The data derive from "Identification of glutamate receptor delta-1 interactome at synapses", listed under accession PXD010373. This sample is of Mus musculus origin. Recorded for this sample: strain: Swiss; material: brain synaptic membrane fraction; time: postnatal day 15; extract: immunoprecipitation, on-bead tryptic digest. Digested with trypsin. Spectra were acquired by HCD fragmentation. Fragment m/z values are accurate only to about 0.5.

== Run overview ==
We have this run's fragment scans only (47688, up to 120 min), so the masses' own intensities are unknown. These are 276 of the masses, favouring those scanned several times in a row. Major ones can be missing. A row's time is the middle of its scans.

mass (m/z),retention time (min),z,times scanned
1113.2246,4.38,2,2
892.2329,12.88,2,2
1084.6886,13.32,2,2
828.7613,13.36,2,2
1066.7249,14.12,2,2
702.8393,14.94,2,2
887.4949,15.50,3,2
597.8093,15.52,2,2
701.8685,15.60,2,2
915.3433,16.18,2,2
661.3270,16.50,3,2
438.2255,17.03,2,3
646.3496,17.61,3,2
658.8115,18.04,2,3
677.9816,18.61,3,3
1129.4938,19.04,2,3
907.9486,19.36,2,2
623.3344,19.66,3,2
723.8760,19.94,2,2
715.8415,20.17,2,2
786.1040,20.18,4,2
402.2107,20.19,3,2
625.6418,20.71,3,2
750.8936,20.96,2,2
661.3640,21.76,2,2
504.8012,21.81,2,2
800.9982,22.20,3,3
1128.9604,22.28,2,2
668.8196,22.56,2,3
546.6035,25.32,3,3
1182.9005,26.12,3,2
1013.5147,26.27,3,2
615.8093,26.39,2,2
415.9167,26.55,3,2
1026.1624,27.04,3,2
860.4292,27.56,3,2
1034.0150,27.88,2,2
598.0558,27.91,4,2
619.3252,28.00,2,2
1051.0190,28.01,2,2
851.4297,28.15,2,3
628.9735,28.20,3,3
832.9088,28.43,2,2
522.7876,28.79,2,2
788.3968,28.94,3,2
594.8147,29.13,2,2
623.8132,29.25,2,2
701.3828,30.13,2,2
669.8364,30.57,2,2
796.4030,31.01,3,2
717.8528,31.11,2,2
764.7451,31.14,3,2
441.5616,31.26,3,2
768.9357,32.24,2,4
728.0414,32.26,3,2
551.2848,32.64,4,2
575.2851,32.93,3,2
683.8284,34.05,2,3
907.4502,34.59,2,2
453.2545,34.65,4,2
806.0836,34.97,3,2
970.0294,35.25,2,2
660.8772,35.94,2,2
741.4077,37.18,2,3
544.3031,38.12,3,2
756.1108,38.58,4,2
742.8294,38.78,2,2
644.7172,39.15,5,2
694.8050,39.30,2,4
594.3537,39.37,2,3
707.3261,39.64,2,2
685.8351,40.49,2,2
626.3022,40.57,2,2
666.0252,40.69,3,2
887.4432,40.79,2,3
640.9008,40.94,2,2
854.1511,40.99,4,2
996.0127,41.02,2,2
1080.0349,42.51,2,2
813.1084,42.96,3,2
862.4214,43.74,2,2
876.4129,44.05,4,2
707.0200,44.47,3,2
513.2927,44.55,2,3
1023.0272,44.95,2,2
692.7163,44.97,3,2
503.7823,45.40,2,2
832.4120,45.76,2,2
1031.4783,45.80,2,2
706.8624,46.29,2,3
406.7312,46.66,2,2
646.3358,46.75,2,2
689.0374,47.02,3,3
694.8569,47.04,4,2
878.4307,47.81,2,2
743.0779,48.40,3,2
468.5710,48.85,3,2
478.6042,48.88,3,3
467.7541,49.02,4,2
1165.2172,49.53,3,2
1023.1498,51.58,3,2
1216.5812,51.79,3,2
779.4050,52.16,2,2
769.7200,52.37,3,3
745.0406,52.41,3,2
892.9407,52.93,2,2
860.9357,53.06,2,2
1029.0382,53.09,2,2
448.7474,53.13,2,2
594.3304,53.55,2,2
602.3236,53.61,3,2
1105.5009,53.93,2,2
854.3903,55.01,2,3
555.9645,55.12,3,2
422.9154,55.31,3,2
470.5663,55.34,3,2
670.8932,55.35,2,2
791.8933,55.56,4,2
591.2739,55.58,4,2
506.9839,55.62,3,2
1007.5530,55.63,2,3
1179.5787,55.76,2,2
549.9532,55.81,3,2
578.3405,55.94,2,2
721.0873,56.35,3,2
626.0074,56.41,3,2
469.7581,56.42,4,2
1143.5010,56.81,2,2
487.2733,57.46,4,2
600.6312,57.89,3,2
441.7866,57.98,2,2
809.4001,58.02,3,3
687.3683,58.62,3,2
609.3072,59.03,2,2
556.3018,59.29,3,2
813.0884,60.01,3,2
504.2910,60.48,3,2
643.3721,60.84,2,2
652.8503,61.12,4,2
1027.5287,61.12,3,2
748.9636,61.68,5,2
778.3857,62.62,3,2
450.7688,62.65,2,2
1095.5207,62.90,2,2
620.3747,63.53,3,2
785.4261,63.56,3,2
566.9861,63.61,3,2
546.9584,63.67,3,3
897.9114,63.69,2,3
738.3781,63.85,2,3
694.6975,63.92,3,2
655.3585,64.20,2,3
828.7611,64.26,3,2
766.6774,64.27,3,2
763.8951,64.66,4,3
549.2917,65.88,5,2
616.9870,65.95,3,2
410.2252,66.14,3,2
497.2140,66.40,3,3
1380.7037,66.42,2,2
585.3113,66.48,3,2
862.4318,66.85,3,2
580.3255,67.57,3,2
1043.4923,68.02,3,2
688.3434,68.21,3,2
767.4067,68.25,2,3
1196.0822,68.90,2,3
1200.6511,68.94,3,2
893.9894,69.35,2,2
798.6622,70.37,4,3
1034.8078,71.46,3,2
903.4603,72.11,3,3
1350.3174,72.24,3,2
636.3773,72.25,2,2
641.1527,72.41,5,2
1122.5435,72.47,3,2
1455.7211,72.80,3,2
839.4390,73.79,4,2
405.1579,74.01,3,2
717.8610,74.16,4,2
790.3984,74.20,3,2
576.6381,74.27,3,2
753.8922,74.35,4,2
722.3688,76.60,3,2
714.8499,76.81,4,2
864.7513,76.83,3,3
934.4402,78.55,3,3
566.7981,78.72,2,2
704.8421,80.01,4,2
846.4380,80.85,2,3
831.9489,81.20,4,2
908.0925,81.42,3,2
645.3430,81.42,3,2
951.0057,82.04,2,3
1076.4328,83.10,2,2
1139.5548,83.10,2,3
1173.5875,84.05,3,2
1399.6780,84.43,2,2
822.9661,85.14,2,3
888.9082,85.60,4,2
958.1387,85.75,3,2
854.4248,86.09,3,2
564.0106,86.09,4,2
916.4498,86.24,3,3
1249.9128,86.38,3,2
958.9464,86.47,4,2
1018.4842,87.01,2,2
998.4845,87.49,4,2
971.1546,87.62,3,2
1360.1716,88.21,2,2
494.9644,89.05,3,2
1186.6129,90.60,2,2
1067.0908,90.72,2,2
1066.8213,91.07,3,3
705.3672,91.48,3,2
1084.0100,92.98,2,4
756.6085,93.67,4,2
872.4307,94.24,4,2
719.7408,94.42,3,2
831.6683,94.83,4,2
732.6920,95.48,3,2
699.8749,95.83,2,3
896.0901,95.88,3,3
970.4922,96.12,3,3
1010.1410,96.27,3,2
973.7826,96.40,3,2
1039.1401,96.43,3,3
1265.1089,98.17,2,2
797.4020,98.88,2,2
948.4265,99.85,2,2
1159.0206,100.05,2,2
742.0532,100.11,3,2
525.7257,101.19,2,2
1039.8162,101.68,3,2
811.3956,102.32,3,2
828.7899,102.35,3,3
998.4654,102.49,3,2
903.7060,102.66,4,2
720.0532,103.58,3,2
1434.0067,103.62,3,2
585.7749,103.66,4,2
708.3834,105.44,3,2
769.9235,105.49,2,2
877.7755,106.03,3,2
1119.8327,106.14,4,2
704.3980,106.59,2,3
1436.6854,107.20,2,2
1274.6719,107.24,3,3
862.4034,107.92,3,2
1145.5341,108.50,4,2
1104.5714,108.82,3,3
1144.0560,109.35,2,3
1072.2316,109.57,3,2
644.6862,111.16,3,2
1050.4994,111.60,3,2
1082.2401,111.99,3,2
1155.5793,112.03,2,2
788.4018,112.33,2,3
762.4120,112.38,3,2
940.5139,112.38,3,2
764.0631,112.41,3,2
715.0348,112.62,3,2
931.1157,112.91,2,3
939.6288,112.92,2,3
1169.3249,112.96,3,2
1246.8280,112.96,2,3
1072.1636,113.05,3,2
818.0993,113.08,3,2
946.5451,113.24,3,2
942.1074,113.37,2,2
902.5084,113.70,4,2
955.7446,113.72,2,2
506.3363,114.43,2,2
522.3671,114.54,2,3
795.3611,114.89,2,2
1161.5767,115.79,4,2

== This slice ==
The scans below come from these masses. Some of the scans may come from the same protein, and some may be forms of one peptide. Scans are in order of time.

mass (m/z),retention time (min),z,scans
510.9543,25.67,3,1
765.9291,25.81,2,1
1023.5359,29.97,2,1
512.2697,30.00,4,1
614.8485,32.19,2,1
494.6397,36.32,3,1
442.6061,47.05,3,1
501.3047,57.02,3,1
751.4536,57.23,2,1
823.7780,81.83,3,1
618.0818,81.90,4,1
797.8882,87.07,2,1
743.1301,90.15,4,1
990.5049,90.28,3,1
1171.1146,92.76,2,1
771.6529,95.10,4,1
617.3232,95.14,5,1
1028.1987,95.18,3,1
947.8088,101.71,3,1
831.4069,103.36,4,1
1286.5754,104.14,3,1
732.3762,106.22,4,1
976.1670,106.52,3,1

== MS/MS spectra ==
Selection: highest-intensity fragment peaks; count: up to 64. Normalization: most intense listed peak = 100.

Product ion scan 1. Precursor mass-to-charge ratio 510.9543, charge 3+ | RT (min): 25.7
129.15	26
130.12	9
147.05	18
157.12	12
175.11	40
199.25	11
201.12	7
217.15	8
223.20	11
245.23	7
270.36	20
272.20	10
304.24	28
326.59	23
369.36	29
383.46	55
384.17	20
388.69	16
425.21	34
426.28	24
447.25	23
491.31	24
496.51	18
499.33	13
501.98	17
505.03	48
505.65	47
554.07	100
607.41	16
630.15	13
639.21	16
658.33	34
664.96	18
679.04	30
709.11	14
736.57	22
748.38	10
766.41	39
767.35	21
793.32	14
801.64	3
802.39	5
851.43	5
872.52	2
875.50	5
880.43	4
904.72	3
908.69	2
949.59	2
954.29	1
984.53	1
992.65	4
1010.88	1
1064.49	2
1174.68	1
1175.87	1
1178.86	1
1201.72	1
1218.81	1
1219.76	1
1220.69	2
Peaks accounted for: {"y1": 175.11, "y3": 425.21, "y6": 766.41, "y6++": 384.17, "y8": 992.65, "b4++": 270.36, "b5++": 326.59, "b6++": 383.46, "b8++": 496.51, "b9++": 554.07, "a1": 129.15, "y1-H2O or b2++": 157.12, "b11++ or y11-H2O++": 679.04, "y6-H2O or b6-NH3": 748.38, "parent-H2O+++": 505.03, "y6 M+1": 767.35}
Possible sequences:
- RRPELIPEDLHR (secure)

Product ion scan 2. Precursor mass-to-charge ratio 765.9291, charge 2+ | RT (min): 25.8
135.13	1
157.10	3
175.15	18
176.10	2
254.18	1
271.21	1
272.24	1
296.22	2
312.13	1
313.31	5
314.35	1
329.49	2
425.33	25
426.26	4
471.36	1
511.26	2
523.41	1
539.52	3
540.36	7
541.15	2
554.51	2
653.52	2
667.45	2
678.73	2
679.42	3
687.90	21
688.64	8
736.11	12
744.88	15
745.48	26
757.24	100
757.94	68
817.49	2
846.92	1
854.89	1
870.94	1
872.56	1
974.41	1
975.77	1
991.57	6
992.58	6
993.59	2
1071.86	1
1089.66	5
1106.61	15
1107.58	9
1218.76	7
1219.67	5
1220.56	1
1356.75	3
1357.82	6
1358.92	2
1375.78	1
Peaks accounted for: {"y1": 175.15, "y3": 425.33, "y4": 540.36, "y10": 1218.76, "y11++": 687.90, "b2": 313.31, "b4": 539.52, "b8": 991.57, "b9": 1106.61, "b10": 1219.67, "y1-H2O": 157.10, "y11-NH3": 1357.82, "b2-NH3": 296.22, "b9-NH3": 1089.66, "a4": 511.26, "parent-H2O++": 757.24, "y3 M+1": 426.26, "b9 M+1": 1107.58, "b10 M+1": 1220.56, "y11-NH3 M+1": 1358.92}
Possible sequences:
- RRPELIPEDLHR (secure)

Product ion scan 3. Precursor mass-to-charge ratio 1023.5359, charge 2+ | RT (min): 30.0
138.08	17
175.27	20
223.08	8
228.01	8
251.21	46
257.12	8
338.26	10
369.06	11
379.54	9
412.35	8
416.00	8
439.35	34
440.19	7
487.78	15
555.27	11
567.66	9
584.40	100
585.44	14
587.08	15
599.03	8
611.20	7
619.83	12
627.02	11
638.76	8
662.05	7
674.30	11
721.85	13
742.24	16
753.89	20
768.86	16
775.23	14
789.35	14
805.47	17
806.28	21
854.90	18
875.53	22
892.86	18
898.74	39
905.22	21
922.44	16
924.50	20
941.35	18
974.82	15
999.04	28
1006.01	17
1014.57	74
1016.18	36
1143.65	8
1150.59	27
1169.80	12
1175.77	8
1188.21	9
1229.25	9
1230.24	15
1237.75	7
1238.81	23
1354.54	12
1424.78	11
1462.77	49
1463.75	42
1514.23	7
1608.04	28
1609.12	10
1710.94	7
Peaks accounted for: {"y1": 175.27, "y5": 584.40, "y8": 924.50, "y10": 1150.59, "y11": 1237.75, "y15": 1608.04, "y16++": 854.90, "y17++": 898.74, "b2": 251.21, "b3": 338.26, "b4": 439.35, "b14": 1462.77, "a2": 223.08, "parent-H2O++": 1014.57, "b4 M+1": 440.19, "y5 M+1": 585.44, "b14 M+1": 1463.75, "y15 M+1": 1609.12}
Possible sequences:
- HLSTPSSVSPEPQDPAKLR (secure)

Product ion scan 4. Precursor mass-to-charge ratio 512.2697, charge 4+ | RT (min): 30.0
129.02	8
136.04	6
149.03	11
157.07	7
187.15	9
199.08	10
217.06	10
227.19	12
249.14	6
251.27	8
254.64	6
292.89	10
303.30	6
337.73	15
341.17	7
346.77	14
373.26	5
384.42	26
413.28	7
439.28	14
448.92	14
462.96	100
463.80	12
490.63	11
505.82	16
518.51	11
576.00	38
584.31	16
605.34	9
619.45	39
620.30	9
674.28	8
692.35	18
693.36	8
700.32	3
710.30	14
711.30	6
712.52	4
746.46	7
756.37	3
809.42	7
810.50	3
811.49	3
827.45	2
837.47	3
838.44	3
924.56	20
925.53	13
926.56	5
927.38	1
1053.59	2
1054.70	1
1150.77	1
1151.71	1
The same neutral mass as scan 3, in a different charge state and at about the same time. Recurring here: that scan's b2, b4, y5, y8 and y10.
Peaks accounted for: {"y5": 584.31, "y5++": 292.89, "y7": 827.45, "y8": 924.56, "y8++": 462.96, "y9": 1053.59, "y10": 1150.77, "y10++": 576.00, "y10+++": 384.42, "y11++": 619.45, "y11+++": 413.28, "y14++": 756.37, "b2": 251.27, "b4": 439.28, "b7": 710.30, "b9++": 448.92, "b13++": 674.28, "y1-H2O": 157.07, "b6-H2O": 605.34, "b7-H2O": 692.35, "b7-H2O M+1": 693.36, "b7 M+1": 711.30, "y8 M+1": 925.53, "y9 M+1": 1054.70}
Possible sequences:
- HLSTPSSVSPEPQDPAKLR (secure)

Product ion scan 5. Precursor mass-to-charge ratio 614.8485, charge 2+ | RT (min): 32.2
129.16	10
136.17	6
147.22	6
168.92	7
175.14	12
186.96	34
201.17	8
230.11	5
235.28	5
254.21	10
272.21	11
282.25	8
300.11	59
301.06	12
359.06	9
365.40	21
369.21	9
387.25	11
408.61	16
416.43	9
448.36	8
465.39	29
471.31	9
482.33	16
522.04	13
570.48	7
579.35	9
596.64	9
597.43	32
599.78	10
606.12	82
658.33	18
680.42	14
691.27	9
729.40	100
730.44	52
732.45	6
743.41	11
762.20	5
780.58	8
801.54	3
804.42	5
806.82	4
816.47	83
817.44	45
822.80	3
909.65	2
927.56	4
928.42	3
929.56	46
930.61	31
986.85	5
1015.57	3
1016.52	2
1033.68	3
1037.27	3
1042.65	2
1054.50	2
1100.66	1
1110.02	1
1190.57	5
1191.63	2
Peaks accounted for: {"y1": 147.22, "y3": 416.43, "y6": 729.40, "y6++": 365.40, "y7": 816.47, "y7++": 408.61, "y8": 929.56, "y8++": 465.39, "y9": 1042.65, "y9++": 522.04, "b2": 186.96, "b3": 300.11, "b6": 597.43, "y1-H2O": 129.16, "b2-H2O": 168.92, "b3-H2O": 282.25, "b5-H2O": 482.33, "b6-H2O": 579.35, "a3": 272.21, "a10": 1054.50, "parent-H2O++": 606.12, "y6 M+1": 730.44, "y7 M+1": 817.44, "y8 M+1": 930.61}
Possible sequences:
- EGILSPSELRK (secure)

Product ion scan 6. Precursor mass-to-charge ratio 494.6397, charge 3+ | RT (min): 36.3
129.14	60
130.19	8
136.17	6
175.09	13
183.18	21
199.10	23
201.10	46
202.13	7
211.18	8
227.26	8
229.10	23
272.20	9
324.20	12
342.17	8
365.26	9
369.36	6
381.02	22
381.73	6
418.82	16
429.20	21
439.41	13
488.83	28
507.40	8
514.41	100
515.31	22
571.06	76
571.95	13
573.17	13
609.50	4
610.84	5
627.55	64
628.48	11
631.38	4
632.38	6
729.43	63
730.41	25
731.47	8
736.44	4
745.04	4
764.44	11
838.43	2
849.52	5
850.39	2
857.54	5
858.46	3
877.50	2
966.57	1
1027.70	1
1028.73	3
Peaks accounted for: {"y1": 175.09, "y5": 632.38, "y6": 729.43, "y6++": 365.26, "y7": 857.54, "y7++": 429.20, "y9": 1027.70, "y9++": 514.41, "y10++": 571.06, "y10+++": 381.02, "y11++": 627.55, "y11+++": 418.82, "b2": 229.10, "b3": 342.17, "b2-H2O": 211.18, "b7-NH3": 736.44, "a2": 201.10, "b3-H2O or y8+++": 324.20, "parent-H2O+++": 488.83, "y6 M+1": 730.41, "y7 M+1": 858.46}
Possible sequences:
- EVLLGLKPSEIKR (secure)

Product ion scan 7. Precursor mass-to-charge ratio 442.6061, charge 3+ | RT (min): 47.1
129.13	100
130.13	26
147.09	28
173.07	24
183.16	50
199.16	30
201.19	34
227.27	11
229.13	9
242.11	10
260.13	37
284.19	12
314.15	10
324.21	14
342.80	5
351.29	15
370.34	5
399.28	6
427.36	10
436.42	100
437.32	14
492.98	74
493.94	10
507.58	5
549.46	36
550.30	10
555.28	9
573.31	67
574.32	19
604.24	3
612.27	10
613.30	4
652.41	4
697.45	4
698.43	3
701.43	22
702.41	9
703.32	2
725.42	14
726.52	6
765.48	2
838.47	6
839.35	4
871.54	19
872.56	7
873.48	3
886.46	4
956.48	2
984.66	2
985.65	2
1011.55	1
Against scan 6, the neutral mass is about 156.10 Da lighter. The peaks in common include scan 6's b2. Moved by the same mass, divided by the ion's charge: that scan's y6 to 573.31 (y5 here), y7 to 701.43 (y6 here), y7++ to 351.29 (y6++ here), y9 to 871.54 (y8 here), y9++ to 436.42 (y8++ here).
Peaks accounted for: {"y1": 147.09, "y2": 260.13, "y5": 573.31, "y6": 701.43, "y6++": 351.29, "y8": 871.54, "y8++": 436.42, "y9": 984.66, "y9++": 492.98, "y10++": 549.46, "b2": 229.13, "y1-H2O": 129.13, "y2-H2O": 242.11, "y5-H2O": 555.28, "b3-H2O": 324.21, "a2": 201.19, "a3": 314.15, "y8-H2O++ or a4": 427.36, "y5 M+1": 574.32, "y6 M+1": 702.41, "y8 M+1": 872.56}
Possible sequences:
- EVLLGLKPSEIK (secure)

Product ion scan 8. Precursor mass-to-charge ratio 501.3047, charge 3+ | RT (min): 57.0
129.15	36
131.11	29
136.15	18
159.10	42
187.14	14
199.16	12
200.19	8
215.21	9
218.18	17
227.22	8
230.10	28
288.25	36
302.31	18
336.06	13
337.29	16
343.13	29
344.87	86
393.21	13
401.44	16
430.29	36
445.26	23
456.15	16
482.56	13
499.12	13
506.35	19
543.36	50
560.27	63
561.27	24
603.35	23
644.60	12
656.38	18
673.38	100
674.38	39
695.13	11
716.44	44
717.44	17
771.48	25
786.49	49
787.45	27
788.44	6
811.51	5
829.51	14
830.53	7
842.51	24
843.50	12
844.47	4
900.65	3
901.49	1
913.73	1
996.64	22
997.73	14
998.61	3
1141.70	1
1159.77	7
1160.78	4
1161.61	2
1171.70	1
Peaks accounted for: {"y2": 218.18, "y4": 445.26, "y5": 560.27, "y6": 673.38, "y6++": 337.29, "y7": 786.49, "y9": 996.64, "y9++": 499.12, "y10": 1159.77, "y11++": 644.60, "y11+++": 430.29, "y12++": 695.13, "b2": 215.21, "b3": 343.13, "b4": 506.35, "b5": 603.35, "b5++": 302.31, "b6": 716.44, "b7": 829.51, "b10": 1171.70, "y1-H2O": 129.15, "y6-NH3": 656.38, "b7-H2O": 811.51, "a2": 187.14, "immonium Y": 136.15, "y5 M+1": 561.27, "y6 M+1": 674.38, "b6 M+1": 717.44, "y7 M+1": 787.45, "b7 M+1": 830.53, "y9 M+1": 997.73, "y10 M+1": 1160.78}
Possible sequences:
- LTKYPLLLDNIAK (secure)

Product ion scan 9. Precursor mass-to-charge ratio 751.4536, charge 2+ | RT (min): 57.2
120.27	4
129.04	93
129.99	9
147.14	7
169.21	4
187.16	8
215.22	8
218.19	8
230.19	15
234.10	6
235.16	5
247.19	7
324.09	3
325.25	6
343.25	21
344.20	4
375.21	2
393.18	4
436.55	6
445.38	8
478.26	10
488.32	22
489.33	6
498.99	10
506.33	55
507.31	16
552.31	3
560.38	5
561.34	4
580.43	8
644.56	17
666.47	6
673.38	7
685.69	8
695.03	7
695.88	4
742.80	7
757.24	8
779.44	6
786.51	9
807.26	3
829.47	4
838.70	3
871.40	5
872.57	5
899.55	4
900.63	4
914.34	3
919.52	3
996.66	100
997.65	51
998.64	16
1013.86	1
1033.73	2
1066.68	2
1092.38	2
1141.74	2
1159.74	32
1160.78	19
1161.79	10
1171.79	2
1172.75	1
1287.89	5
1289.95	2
Same neutral mass as scan 8, at another charge and at about the same time. Shared peaks include that scan's y5, y6, y7, y9, y9++, y10, y11++ and y12++.
Peaks accounted for: {"y1": 147.14, "y2": 218.19, "y4": 445.38, "y5": 560.38, "y6": 673.38, "y7": 786.51, "y8": 899.55, "y9": 996.66, "y9++": 498.99, "y10": 1159.74, "y10++": 580.43, "y11": 1287.89, "y11++": 644.56, "y12++": 695.03, "b2": 215.22, "b3": 343.25, "b4": 506.33, "b7": 829.47, "b10": 1171.79, "y1-H2O": 129.04, "y10-H2O": 1141.74, "b3-H2O": 325.25, "b4-H2O": 488.32, "a2": 187.16, "a4": 478.26, "b4 M+1": 507.31, "y9 M+1": 997.65, "y10 M+1": 1160.78, "b10 M+1": 1172.75}
Possible sequences:
- LTKYPLLLDNIAK (secure)

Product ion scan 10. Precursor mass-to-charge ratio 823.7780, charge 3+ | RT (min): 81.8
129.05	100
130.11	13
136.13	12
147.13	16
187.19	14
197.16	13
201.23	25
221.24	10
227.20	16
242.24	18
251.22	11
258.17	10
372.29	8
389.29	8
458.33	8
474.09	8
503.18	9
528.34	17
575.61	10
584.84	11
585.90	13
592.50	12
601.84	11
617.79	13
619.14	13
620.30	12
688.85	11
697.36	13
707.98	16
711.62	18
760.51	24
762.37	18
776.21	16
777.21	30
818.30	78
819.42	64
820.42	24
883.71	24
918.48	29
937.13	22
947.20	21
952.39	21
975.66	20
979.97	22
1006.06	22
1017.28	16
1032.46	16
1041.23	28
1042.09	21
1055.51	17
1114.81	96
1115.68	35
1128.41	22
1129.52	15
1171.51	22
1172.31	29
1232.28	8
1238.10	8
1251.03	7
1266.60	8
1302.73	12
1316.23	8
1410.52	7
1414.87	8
Peaks accounted for: {"y1": 147.13, "y6": 762.37, "y8": 918.48, "y9": 1055.51, "y9++": 528.34, "y10++": 584.84, "y18++": 1041.23, "y19++": 1114.81, "y20++": 1171.51, "b2": 242.24, "b3": 389.29, "b8++": 474.09, "b12": 1414.87, "b12++": 707.98, "y1-H2O": 129.05, "b3-NH3": 372.29, "b4-H2O": 458.33}
Possible sequences:
- KIFSNLEDILQLHVGLNEQMK (secure)

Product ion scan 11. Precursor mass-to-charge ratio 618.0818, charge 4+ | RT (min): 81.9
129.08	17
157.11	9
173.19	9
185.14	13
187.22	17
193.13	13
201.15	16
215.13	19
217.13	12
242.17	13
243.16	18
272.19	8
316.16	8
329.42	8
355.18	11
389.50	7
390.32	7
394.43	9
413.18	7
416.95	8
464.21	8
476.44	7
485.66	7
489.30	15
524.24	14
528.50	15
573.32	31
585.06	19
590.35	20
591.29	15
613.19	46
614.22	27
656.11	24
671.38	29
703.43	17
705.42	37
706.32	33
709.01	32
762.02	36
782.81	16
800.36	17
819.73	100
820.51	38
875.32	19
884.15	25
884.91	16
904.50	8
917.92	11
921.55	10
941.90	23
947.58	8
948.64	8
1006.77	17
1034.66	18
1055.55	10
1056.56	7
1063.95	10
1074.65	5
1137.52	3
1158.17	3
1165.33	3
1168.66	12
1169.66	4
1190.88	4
The same neutral mass as scan 10, at another charge and at about the same time. The peaks in common include that scan's b2, b3, y9, y9++ and y10++.
Peaks accounted for: {"y9": 1055.55, "y9++": 528.50, "y10": 1168.66, "y10++": 585.06, "y10+++": 390.32, "y12++": 705.42, "y13++": 762.02, "y14++": 819.73, "y15++": 884.15, "b2": 242.17, "b3": 389.50, "b4": 476.44, "b5": 590.35, "b6": 703.43, "b7++": 416.95, "b8": 947.58, "y1-H2O": 129.08, "b5-NH3": 573.32, "y9 M+1": 1056.56, "y10 M+1": 1169.66}
Possible sequences:
- KIFSNLEDILQLHVGLNEQMK (probable)

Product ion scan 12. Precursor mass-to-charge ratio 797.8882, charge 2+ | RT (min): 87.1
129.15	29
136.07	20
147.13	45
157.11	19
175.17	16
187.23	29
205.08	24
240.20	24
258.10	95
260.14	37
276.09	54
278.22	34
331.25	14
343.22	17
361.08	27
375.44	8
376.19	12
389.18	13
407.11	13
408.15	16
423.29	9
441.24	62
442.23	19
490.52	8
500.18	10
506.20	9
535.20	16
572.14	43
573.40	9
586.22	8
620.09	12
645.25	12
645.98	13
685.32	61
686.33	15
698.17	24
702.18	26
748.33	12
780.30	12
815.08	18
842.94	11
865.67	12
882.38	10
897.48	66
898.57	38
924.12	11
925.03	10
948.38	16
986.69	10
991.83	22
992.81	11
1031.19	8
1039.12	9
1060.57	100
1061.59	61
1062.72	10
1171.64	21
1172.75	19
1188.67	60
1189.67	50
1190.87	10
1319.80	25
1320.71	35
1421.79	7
Peaks accounted for: {"y2": 278.22, "y3": 441.24, "y4": 572.14, "y5": 685.32, "y7": 897.48, "y8": 1060.57, "y9": 1188.67, "y10": 1319.80, "b2": 175.17, "b3": 276.09, "b4": 407.11, "b5": 535.20, "b6": 698.17, "y1-H2O": 129.15, "y2-H2O": 260.14, "y3-H2O": 423.29, "y9-NH3": 1171.64, "b2-H2O": 157.11, "b3-H2O": 258.10, "b4-H2O": 389.18, "b7-NH3": 780.30, "y1 or a2": 147.13, "immonium Y": 136.07, "y3 M+1": 442.23, "y5 M+1": 686.33, "y7 M+1": 898.57, "y8 M+1": 1061.59, "y9-NH3 M+1": 1172.75, "y9 M+1": 1189.67}
Possible sequences:
- SSTMQYVILMYMK (secure)

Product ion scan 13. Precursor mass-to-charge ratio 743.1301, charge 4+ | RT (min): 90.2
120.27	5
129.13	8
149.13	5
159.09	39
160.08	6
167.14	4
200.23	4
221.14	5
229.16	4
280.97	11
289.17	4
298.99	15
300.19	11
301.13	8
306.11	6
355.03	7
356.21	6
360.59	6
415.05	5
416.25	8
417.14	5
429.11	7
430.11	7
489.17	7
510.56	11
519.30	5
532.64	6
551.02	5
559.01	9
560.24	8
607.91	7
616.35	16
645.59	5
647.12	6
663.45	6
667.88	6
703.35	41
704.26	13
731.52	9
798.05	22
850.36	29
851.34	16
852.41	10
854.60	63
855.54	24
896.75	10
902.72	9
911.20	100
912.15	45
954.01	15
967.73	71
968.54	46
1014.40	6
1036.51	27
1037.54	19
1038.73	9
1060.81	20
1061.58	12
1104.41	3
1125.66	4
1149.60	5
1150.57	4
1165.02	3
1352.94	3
Peaks accounted for: {"y5": 559.01, "y6": 616.35, "y7": 703.35, "y8": 850.36, "y9": 1036.51, "y10": 1149.60, "b3++": 200.23, "b14++": 798.05, "b15++": 854.60, "b16++": 911.20, "b17++": 967.73, "b18++": 1060.81, "y1-H2O": 129.13, "b13-H2O++": 731.52, "immonium F": 120.27, "immonium W": 159.09, "y7 M+1": 704.26, "y8 M+1": 851.34, "y9 M+1": 1037.54, "y10 M+1": 1150.57}
Possible sequences:
- KRNETSVIDHIGEDLLIWFSGPGEEK (probable)

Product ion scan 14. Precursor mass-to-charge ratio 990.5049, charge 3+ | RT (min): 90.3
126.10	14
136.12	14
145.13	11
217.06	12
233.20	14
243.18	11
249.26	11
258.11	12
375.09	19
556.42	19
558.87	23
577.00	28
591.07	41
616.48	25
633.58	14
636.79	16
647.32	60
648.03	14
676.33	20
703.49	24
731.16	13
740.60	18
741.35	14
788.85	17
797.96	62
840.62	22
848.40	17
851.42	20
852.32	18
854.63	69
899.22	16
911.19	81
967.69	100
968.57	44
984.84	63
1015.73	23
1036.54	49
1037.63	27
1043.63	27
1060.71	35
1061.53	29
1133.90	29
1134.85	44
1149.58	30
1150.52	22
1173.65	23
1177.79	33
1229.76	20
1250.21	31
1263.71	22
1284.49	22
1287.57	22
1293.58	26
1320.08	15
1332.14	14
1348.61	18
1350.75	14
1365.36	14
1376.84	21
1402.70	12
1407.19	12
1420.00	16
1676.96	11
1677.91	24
The same neutral mass as scan 13, in a different charge state and at about the same time. The peaks in common include scan 13's b15++, b16++, b17++, b18++, y6, y7, y9 and y10.
Peaks accounted for: {"y6": 616.48, "y7": 703.49, "y9": 1036.54, "y10": 1149.58, "y15": 1676.96, "b9": 1043.63, "b10++": 591.07, "b11": 1293.58, "b11++": 647.32, "b12": 1350.75, "b13++": 740.60, "b14++": 797.96, "b15++": 854.63, "b16++": 911.19, "b17++": 967.69, "b18++": 1060.71, "b20++": 1177.79, "b24+++": 899.22, "y2-H2O": 258.11, "b14-H2O++": 788.85, "parent-H2O+++": 984.84, "y9 M+1": 1037.63, "y10 M+1": 1150.52}
Possible sequences:
- KRNETSVIDHIGEDLLIWFSGPGEEK (secure)

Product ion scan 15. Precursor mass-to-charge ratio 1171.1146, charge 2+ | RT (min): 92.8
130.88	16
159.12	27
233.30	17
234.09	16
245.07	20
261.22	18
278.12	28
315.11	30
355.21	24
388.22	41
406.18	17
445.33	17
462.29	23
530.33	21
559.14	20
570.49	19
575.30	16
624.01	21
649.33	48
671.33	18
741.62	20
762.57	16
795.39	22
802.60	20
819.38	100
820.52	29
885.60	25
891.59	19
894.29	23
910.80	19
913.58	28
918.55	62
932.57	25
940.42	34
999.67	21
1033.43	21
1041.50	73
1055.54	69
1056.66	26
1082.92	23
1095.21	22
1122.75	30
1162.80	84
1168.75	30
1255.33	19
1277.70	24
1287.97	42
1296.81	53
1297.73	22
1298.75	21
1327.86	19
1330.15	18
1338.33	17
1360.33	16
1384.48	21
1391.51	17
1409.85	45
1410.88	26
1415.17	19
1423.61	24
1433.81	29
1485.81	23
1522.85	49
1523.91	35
Relative to scan 11, this peptide measures about 128.08 Da lighter. Shared peaks include that scan's y9 and y10. Moved by the same mass: that scan's b3 to 261.22 (b2 here), b5 to 462.29 (b4 here), b6 to 575.30 (b5 here).
Peaks accounted for: {"y2": 278.12, "y3": 406.18, "y5": 649.33, "y8": 918.55, "y9": 1055.54, "y10": 1168.75, "y11": 1296.81, "y12": 1409.85, "y13": 1522.85, "y16++": 940.42, "y18++": 1041.50, "b2": 261.22, "b4": 462.29, "b5": 575.30, "b8": 932.57, "y3-H2O": 388.22, "b4-NH3": 445.33, "a2": 233.30, "b7 or y7": 819.38, "y9 M+1": 1056.66, "y11 M+1": 1297.73, "y12 M+1": 1410.88, "y13 M+1": 1523.91}
Possible sequences:
- IFSNLEDILQLHVGLNEQMK (secure)

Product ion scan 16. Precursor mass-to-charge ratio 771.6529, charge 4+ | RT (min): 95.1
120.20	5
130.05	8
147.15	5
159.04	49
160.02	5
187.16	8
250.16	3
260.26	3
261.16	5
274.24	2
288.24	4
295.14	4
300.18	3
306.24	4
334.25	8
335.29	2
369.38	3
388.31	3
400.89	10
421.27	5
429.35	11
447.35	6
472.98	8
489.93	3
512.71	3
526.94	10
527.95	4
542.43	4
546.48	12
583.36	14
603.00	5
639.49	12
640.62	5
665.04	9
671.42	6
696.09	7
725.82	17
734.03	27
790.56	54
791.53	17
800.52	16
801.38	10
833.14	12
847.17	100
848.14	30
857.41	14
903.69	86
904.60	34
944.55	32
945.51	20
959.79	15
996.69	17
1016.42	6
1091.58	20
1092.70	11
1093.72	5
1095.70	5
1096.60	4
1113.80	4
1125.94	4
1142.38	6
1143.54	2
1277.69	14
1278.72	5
Peaks accounted for: {"y1": 147.15, "y2": 260.26, "y3": 388.31, "y7": 800.52, "y8": 857.41, "y8++": 429.35, "y9": 944.55, "y9++": 472.98, "y10": 1091.58, "y10++": 546.48, "y11": 1277.69, "y11++": 639.49, "y12++": 696.09, "y17++": 959.79, "b9++": 526.94, "b10++": 583.36, "b13++": 734.03, "b14++": 790.56, "b15++": 847.17, "b16++": 903.69, "b17++": 996.69, "b17+++": 665.04, "b19++": 1113.80, "y1-NH3": 130.05, "b7++ or y7++": 400.89, "immonium F": 120.20, "immonium W": 159.04, "y7 M+1": 801.38, "y9 M+1": 945.51, "y10 M+1": 1092.70, "y11 M+1": 1278.72}
Possible sequences:
- RNETSVIDHIGEDLLIWFSGPGEEKLK isolated at M+1 (secure)

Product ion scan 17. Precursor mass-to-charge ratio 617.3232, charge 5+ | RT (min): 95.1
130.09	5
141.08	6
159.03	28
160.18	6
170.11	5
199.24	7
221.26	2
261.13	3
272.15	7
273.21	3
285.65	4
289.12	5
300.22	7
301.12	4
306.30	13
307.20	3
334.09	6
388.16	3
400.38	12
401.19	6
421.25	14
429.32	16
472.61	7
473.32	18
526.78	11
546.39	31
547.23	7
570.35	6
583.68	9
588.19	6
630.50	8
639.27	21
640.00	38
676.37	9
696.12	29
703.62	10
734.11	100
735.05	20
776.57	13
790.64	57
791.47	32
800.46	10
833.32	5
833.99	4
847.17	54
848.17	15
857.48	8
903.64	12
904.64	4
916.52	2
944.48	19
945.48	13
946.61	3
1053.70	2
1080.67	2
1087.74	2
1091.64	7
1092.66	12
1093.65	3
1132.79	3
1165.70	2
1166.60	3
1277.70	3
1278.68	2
Peaks accounted for: {"y3": 388.16, "y6": 703.62, "y8": 857.48, "y8++": 429.32, "y9": 944.48, "y10": 1091.64, "y10++": 546.39, "y11": 1277.70, "y11++": 639.27, "y12++": 696.12, "b3": 400.38, "b5": 588.19, "b9++": 526.78, "b10": 1165.70, "b10++": 583.68, "b12++": 676.37, "b13++": 734.11, "b14++": 790.64, "b15++": 847.17, "b16++": 903.64, "y1-NH3": 130.09, "b5-H2O": 570.35, "y7 or b7": 800.46, "immonium W": 159.03, "y9 M+1": 945.48, "y11 M+1": 1278.68}
Possible sequences:
- RNETSVIDHIGEDLLIWFSGPGEEKLK (secure)

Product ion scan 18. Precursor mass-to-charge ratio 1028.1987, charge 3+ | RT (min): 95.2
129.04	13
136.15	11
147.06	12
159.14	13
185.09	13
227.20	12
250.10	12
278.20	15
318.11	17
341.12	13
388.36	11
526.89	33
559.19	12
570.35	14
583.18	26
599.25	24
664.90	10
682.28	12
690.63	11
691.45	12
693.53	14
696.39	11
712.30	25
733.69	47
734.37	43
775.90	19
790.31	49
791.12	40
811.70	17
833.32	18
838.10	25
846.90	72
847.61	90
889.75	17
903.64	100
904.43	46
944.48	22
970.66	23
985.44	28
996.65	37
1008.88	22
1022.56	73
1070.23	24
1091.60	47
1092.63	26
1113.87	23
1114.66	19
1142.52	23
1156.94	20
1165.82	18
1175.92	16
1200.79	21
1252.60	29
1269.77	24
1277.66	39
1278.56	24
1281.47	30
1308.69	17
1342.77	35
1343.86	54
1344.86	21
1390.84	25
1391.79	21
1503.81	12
The same neutral mass as scan 17, in a different charge state and at about the same time. Recurring here: scan 17's b13++, b14++, b15++, b16++, y3, y9, y10 and y11.
Peaks accounted for: {"y1": 147.06, "y3": 388.36, "y9": 944.48, "y10": 1091.60, "y11": 1277.66, "y12": 1390.84, "y13": 1503.81, "b2++": 136.15, "b9++": 526.89, "b10++": 583.18, "b13++": 733.69, "b14++": 790.31, "b15++": 846.90, "b16++": 903.64, "b17++": 996.65, "b17+++": 664.90, "b18++": 1070.23, "b19++": 1113.87, "b5-H2O": 570.35, "b15-H2O++": 838.10, "a1 or y1-H2O": 129.04, "y20++ or b20++": 1142.52, "parent-H2O+++": 1022.56, "immonium W": 159.14, "y10 M+1": 1092.63, "y11 M+1": 1278.56, "y12 M+1": 1391.79}
Possible sequences:
- RNETSVIDHIGEDLLIWFSGPGEEKLK (secure)

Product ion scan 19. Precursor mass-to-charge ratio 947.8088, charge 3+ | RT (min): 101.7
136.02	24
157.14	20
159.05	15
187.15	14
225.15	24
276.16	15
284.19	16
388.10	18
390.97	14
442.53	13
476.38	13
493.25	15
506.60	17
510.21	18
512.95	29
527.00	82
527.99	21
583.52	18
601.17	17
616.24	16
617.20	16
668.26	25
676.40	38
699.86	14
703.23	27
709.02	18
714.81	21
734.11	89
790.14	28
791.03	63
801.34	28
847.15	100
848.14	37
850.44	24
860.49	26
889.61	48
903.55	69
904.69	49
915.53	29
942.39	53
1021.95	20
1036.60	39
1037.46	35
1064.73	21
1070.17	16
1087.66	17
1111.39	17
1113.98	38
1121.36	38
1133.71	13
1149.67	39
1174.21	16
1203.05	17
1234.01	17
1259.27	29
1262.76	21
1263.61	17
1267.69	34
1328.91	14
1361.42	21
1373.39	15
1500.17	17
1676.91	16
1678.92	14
Against scan 13, this peptide measures about 128.09 Da lighter. The peaks in common include scan 13's y6, y7, y8, y9 and y10. Shifted by that mass, divided by the ion's charge: that scan's b14++ to 734.11 (b13++ here), b16++ to 847.15 (b15++ here), b17++ to 903.55 (b16++ here).
Peaks accounted for: {"y2": 276.16, "y6": 616.24, "y7": 703.23, "y8": 850.44, "y9": 1036.60, "y10": 1149.67, "y11": 1262.76, "y15": 1676.91, "y18++": 1021.95, "b8": 915.53, "b9++": 527.00, "b10++": 583.52, "b12++": 676.40, "b13++": 734.11, "b15++": 847.15, "b16++": 903.55, "b18++": 1070.17, "b19++": 1113.98, "immonium W": 159.05, "y11 M+1": 1263.61}
Possible sequences:
- RNETSVIDHIGEDLLIWFSGPGEEK (secure)

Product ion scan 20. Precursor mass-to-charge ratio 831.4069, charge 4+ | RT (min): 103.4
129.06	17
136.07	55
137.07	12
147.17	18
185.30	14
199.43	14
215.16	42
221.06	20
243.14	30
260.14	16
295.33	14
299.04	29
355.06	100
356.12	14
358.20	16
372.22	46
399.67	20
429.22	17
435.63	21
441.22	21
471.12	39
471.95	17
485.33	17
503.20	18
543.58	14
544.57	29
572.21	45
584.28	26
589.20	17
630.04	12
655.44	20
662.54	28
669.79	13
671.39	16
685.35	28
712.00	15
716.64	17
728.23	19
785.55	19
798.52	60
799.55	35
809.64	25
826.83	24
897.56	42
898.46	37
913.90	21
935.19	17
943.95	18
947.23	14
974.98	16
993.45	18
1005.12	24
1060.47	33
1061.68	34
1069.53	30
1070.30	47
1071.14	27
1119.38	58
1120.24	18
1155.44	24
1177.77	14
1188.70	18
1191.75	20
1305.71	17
Compared with scan 12, this peptide measures about 1727.84 Da heavier. Shared peaks include that scan's y3, y4, y5, y7, y8 and y9.
Peaks accounted for: {"y1": 147.17, "y3": 441.22, "y4": 572.21, "y5": 685.35, "y6": 798.52, "y7": 897.56, "y8": 1060.47, "y9": 1188.70, "y16++": 1005.12, "y17++": 1069.53, "y18++": 1119.38, "y23+++": 913.90, "b2": 243.14, "b3": 372.22, "b4": 471.12, "b5": 584.28, "y1-H2O": 129.06, "y2-H2O": 260.14, "b18-H2O++": 993.45, "a2": 215.16, "immonium Y": 136.07, "b4 M+1": 471.95, "y6 M+1": 799.55}
Possible sequences:
- IEEVLMTAQAVEEERSSTMQYVILMYMK (secure)

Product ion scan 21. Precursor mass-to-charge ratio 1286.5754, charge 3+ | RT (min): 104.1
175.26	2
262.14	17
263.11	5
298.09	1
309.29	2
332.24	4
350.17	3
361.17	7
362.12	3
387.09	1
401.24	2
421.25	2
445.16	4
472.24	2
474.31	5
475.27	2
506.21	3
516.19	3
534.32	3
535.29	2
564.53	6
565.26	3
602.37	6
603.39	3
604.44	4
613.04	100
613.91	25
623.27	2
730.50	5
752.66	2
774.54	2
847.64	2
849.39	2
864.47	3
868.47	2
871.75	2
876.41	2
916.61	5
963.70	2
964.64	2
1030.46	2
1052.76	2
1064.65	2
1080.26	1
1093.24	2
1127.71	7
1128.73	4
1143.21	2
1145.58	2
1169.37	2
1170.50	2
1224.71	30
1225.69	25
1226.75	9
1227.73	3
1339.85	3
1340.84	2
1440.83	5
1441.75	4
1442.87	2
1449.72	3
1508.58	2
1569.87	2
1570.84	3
Peaks accounted for: {"y1": 175.26, "y2": 262.14, "y3": 361.17, "y4": 474.31, "y5": 602.37, "y6": 730.50, "y7": 916.61, "y9": 1127.71, "y9++": 564.53, "y10": 1224.71, "y10++": 613.04, "y11": 1339.85, "y12": 1440.83, "y13": 1569.87, "b3": 350.17, "b5": 534.32, "b3-H2O": 332.24, "y4 M+1": 475.27, "y5 M+1": 603.39, "y9 M+1": 1128.73, "y10 M+1": 1225.69, "y11 M+1": 1340.84, "y12 M+1": 1441.75}
Possible sequences:
- FDSIAFGESQSEDEQFENDLETDPPNWQQLVSR (secure)

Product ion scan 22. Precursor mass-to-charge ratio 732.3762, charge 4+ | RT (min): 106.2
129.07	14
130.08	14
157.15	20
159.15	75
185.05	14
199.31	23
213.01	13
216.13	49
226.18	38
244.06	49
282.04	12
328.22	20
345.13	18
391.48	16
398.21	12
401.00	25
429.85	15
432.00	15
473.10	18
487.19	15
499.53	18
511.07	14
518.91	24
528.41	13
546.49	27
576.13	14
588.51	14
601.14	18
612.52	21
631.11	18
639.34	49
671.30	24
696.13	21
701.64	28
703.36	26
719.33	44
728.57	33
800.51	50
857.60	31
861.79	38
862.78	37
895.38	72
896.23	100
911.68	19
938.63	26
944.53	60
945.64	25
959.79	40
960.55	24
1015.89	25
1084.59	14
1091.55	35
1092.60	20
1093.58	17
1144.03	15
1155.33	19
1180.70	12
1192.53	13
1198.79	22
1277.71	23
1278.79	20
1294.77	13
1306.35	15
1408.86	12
Relative to scan 18, the neutral mass is about 156.10 Da lighter. The peaks in common include that scan's y9, y10 and y11.
Peaks accounted for: {"y6": 703.36, "y7": 800.51, "y7++": 401.00, "y8": 857.60, "y9": 944.53, "y10": 1091.55, "y10++": 546.49, "y11": 1277.71, "y11++": 639.34, "y12++": 696.13, "y17++": 959.79, "y18++": 1015.89, "y19++": 1084.59, "y21++": 1198.79, "y23+++": 861.79, "y24+++": 895.38, "b2": 244.06, "b3": 345.13, "y1-H2O": 129.07, "a2": 216.13, "immonium W": 159.15, "y9 M+1": 945.64, "y10 M+1": 1092.60, "y11 M+1": 1278.79}
Possible sequences:
- NETSVIDHIGEDLLIWFSGPGEEKLK (secure)

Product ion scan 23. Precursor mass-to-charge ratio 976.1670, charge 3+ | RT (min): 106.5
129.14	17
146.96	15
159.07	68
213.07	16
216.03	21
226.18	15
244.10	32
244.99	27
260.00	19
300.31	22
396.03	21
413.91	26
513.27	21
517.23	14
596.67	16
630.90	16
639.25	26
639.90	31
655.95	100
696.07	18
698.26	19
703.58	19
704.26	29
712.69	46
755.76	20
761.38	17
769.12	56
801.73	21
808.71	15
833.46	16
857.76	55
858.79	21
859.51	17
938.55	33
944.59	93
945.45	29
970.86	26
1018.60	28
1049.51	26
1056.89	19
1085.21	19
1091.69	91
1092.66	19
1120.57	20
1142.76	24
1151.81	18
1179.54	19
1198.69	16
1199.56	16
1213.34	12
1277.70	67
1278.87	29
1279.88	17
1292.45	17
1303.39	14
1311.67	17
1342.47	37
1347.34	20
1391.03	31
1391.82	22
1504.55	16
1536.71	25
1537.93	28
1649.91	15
Same neutral mass as scan 22, in a different charge state and at about the same time. Shared peaks include that scan's b2, y8, y9, y10, y11, y12++ and y21++.
Peaks accounted for: {"y1": 146.96, "y4": 517.23, "y8": 857.76, "y9": 944.59, "y10": 1091.69, "y11": 1277.70, "y12++": 696.07, "y21++": 1198.69, "y24++": 1342.47, "y25+++": 938.55, "b2": 244.10, "b12++": 655.95, "b13++": 712.69, "b14": 1536.71, "b14++": 769.12, "b15": 1649.91, "y1-H2O": 129.14, "b2-H2O": 226.18, "b5-H2O": 513.27, "b10-NH3": 1049.51, "a2": 216.03, "y6 or b13-H2O++": 703.58, "b25++ or y12": 1391.03, "immonium W": 159.07, "y8 M+1": 858.79, "y9 M+1": 945.45, "y10 M+1": 1092.66, "y11 M+1": 1278.87}
Possible sequences:
- NETSVIDHIGEDLLIWFSGPGEEKLK (secure)

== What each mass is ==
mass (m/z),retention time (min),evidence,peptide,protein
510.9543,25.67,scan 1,RRPELIPEDLHR,Arhgef12
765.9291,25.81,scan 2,RRPELIPEDLHR,Arhgef12
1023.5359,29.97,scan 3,HLSTPSSVSPEPQDPAKLR,Arhgef12
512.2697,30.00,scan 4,HLSTPSSVSPEPQDPAKLR,Arhgef12
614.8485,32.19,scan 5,EGILSPSELRK,Arhgef12
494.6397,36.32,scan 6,EVLLGLKPSEIKR,Arhgef12
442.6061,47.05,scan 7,EVLLGLKPSEIK,Arhgef12
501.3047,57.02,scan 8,LTKYPLLLDNIAK,Arhgef12
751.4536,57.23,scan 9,LTKYPLLLDNIAK,Arhgef12
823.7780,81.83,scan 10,KIFSNLEDILQLHVGLNEQMK,Arhgef12
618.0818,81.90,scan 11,KIFSNLEDILQLHVGLNEQMK,Arhgef12
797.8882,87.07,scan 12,SSTMQYVILMYMK,Arhgef12
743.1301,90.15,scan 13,KRNETSVIDHIGEDLLIWFSGPGEEK,Arhgef12
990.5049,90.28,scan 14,KRNETSVIDHIGEDLLIWFSGPGEEK,Arhgef12
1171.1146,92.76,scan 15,IFSNLEDILQLHVGLNEQMK,Arhgef12
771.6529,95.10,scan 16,RNETSVIDHIGEDLLIWFSGPGEEKLK isolated at M+1,Arhgef12
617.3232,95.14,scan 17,RNETSVIDHIGEDLLIWFSGPGEEKLK,Arhgef12
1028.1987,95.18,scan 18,RNETSVIDHIGEDLLIWFSGPGEEKLK,Arhgef12
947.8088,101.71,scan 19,RNETSVIDHIGEDLLIWFSGPGEEK,Arhgef12
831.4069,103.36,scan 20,IEEVLMTAQAVEEERSSTMQYVILMYMK,Arhgef12
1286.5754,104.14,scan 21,FDSIAFGESQSEDEQFENDLETDPPNWQQLVSR,Arhgef12
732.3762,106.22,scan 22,NETSVIDHIGEDLLIWFSGPGEEKLK,Arhgef12
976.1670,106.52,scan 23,NETSVIDHIGEDLLIWFSGPGEEKLK,Arhgef12

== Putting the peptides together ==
- Scans 1, 2, 3, 4, 5, 6, 7, 8, 9, 10, 11, 12, 13, 14, 15, 16, 17, 18, 19, 20, 21, 22 and 23: 15 peptides of Rho guanine nucleotide exchange factor 12 (Arhgef12, Q8R4H2). These scans cover residues 451-462, 526-553, 629-647, 743-788, 820-850, 854-881 and 937-949 of its 1543 residues.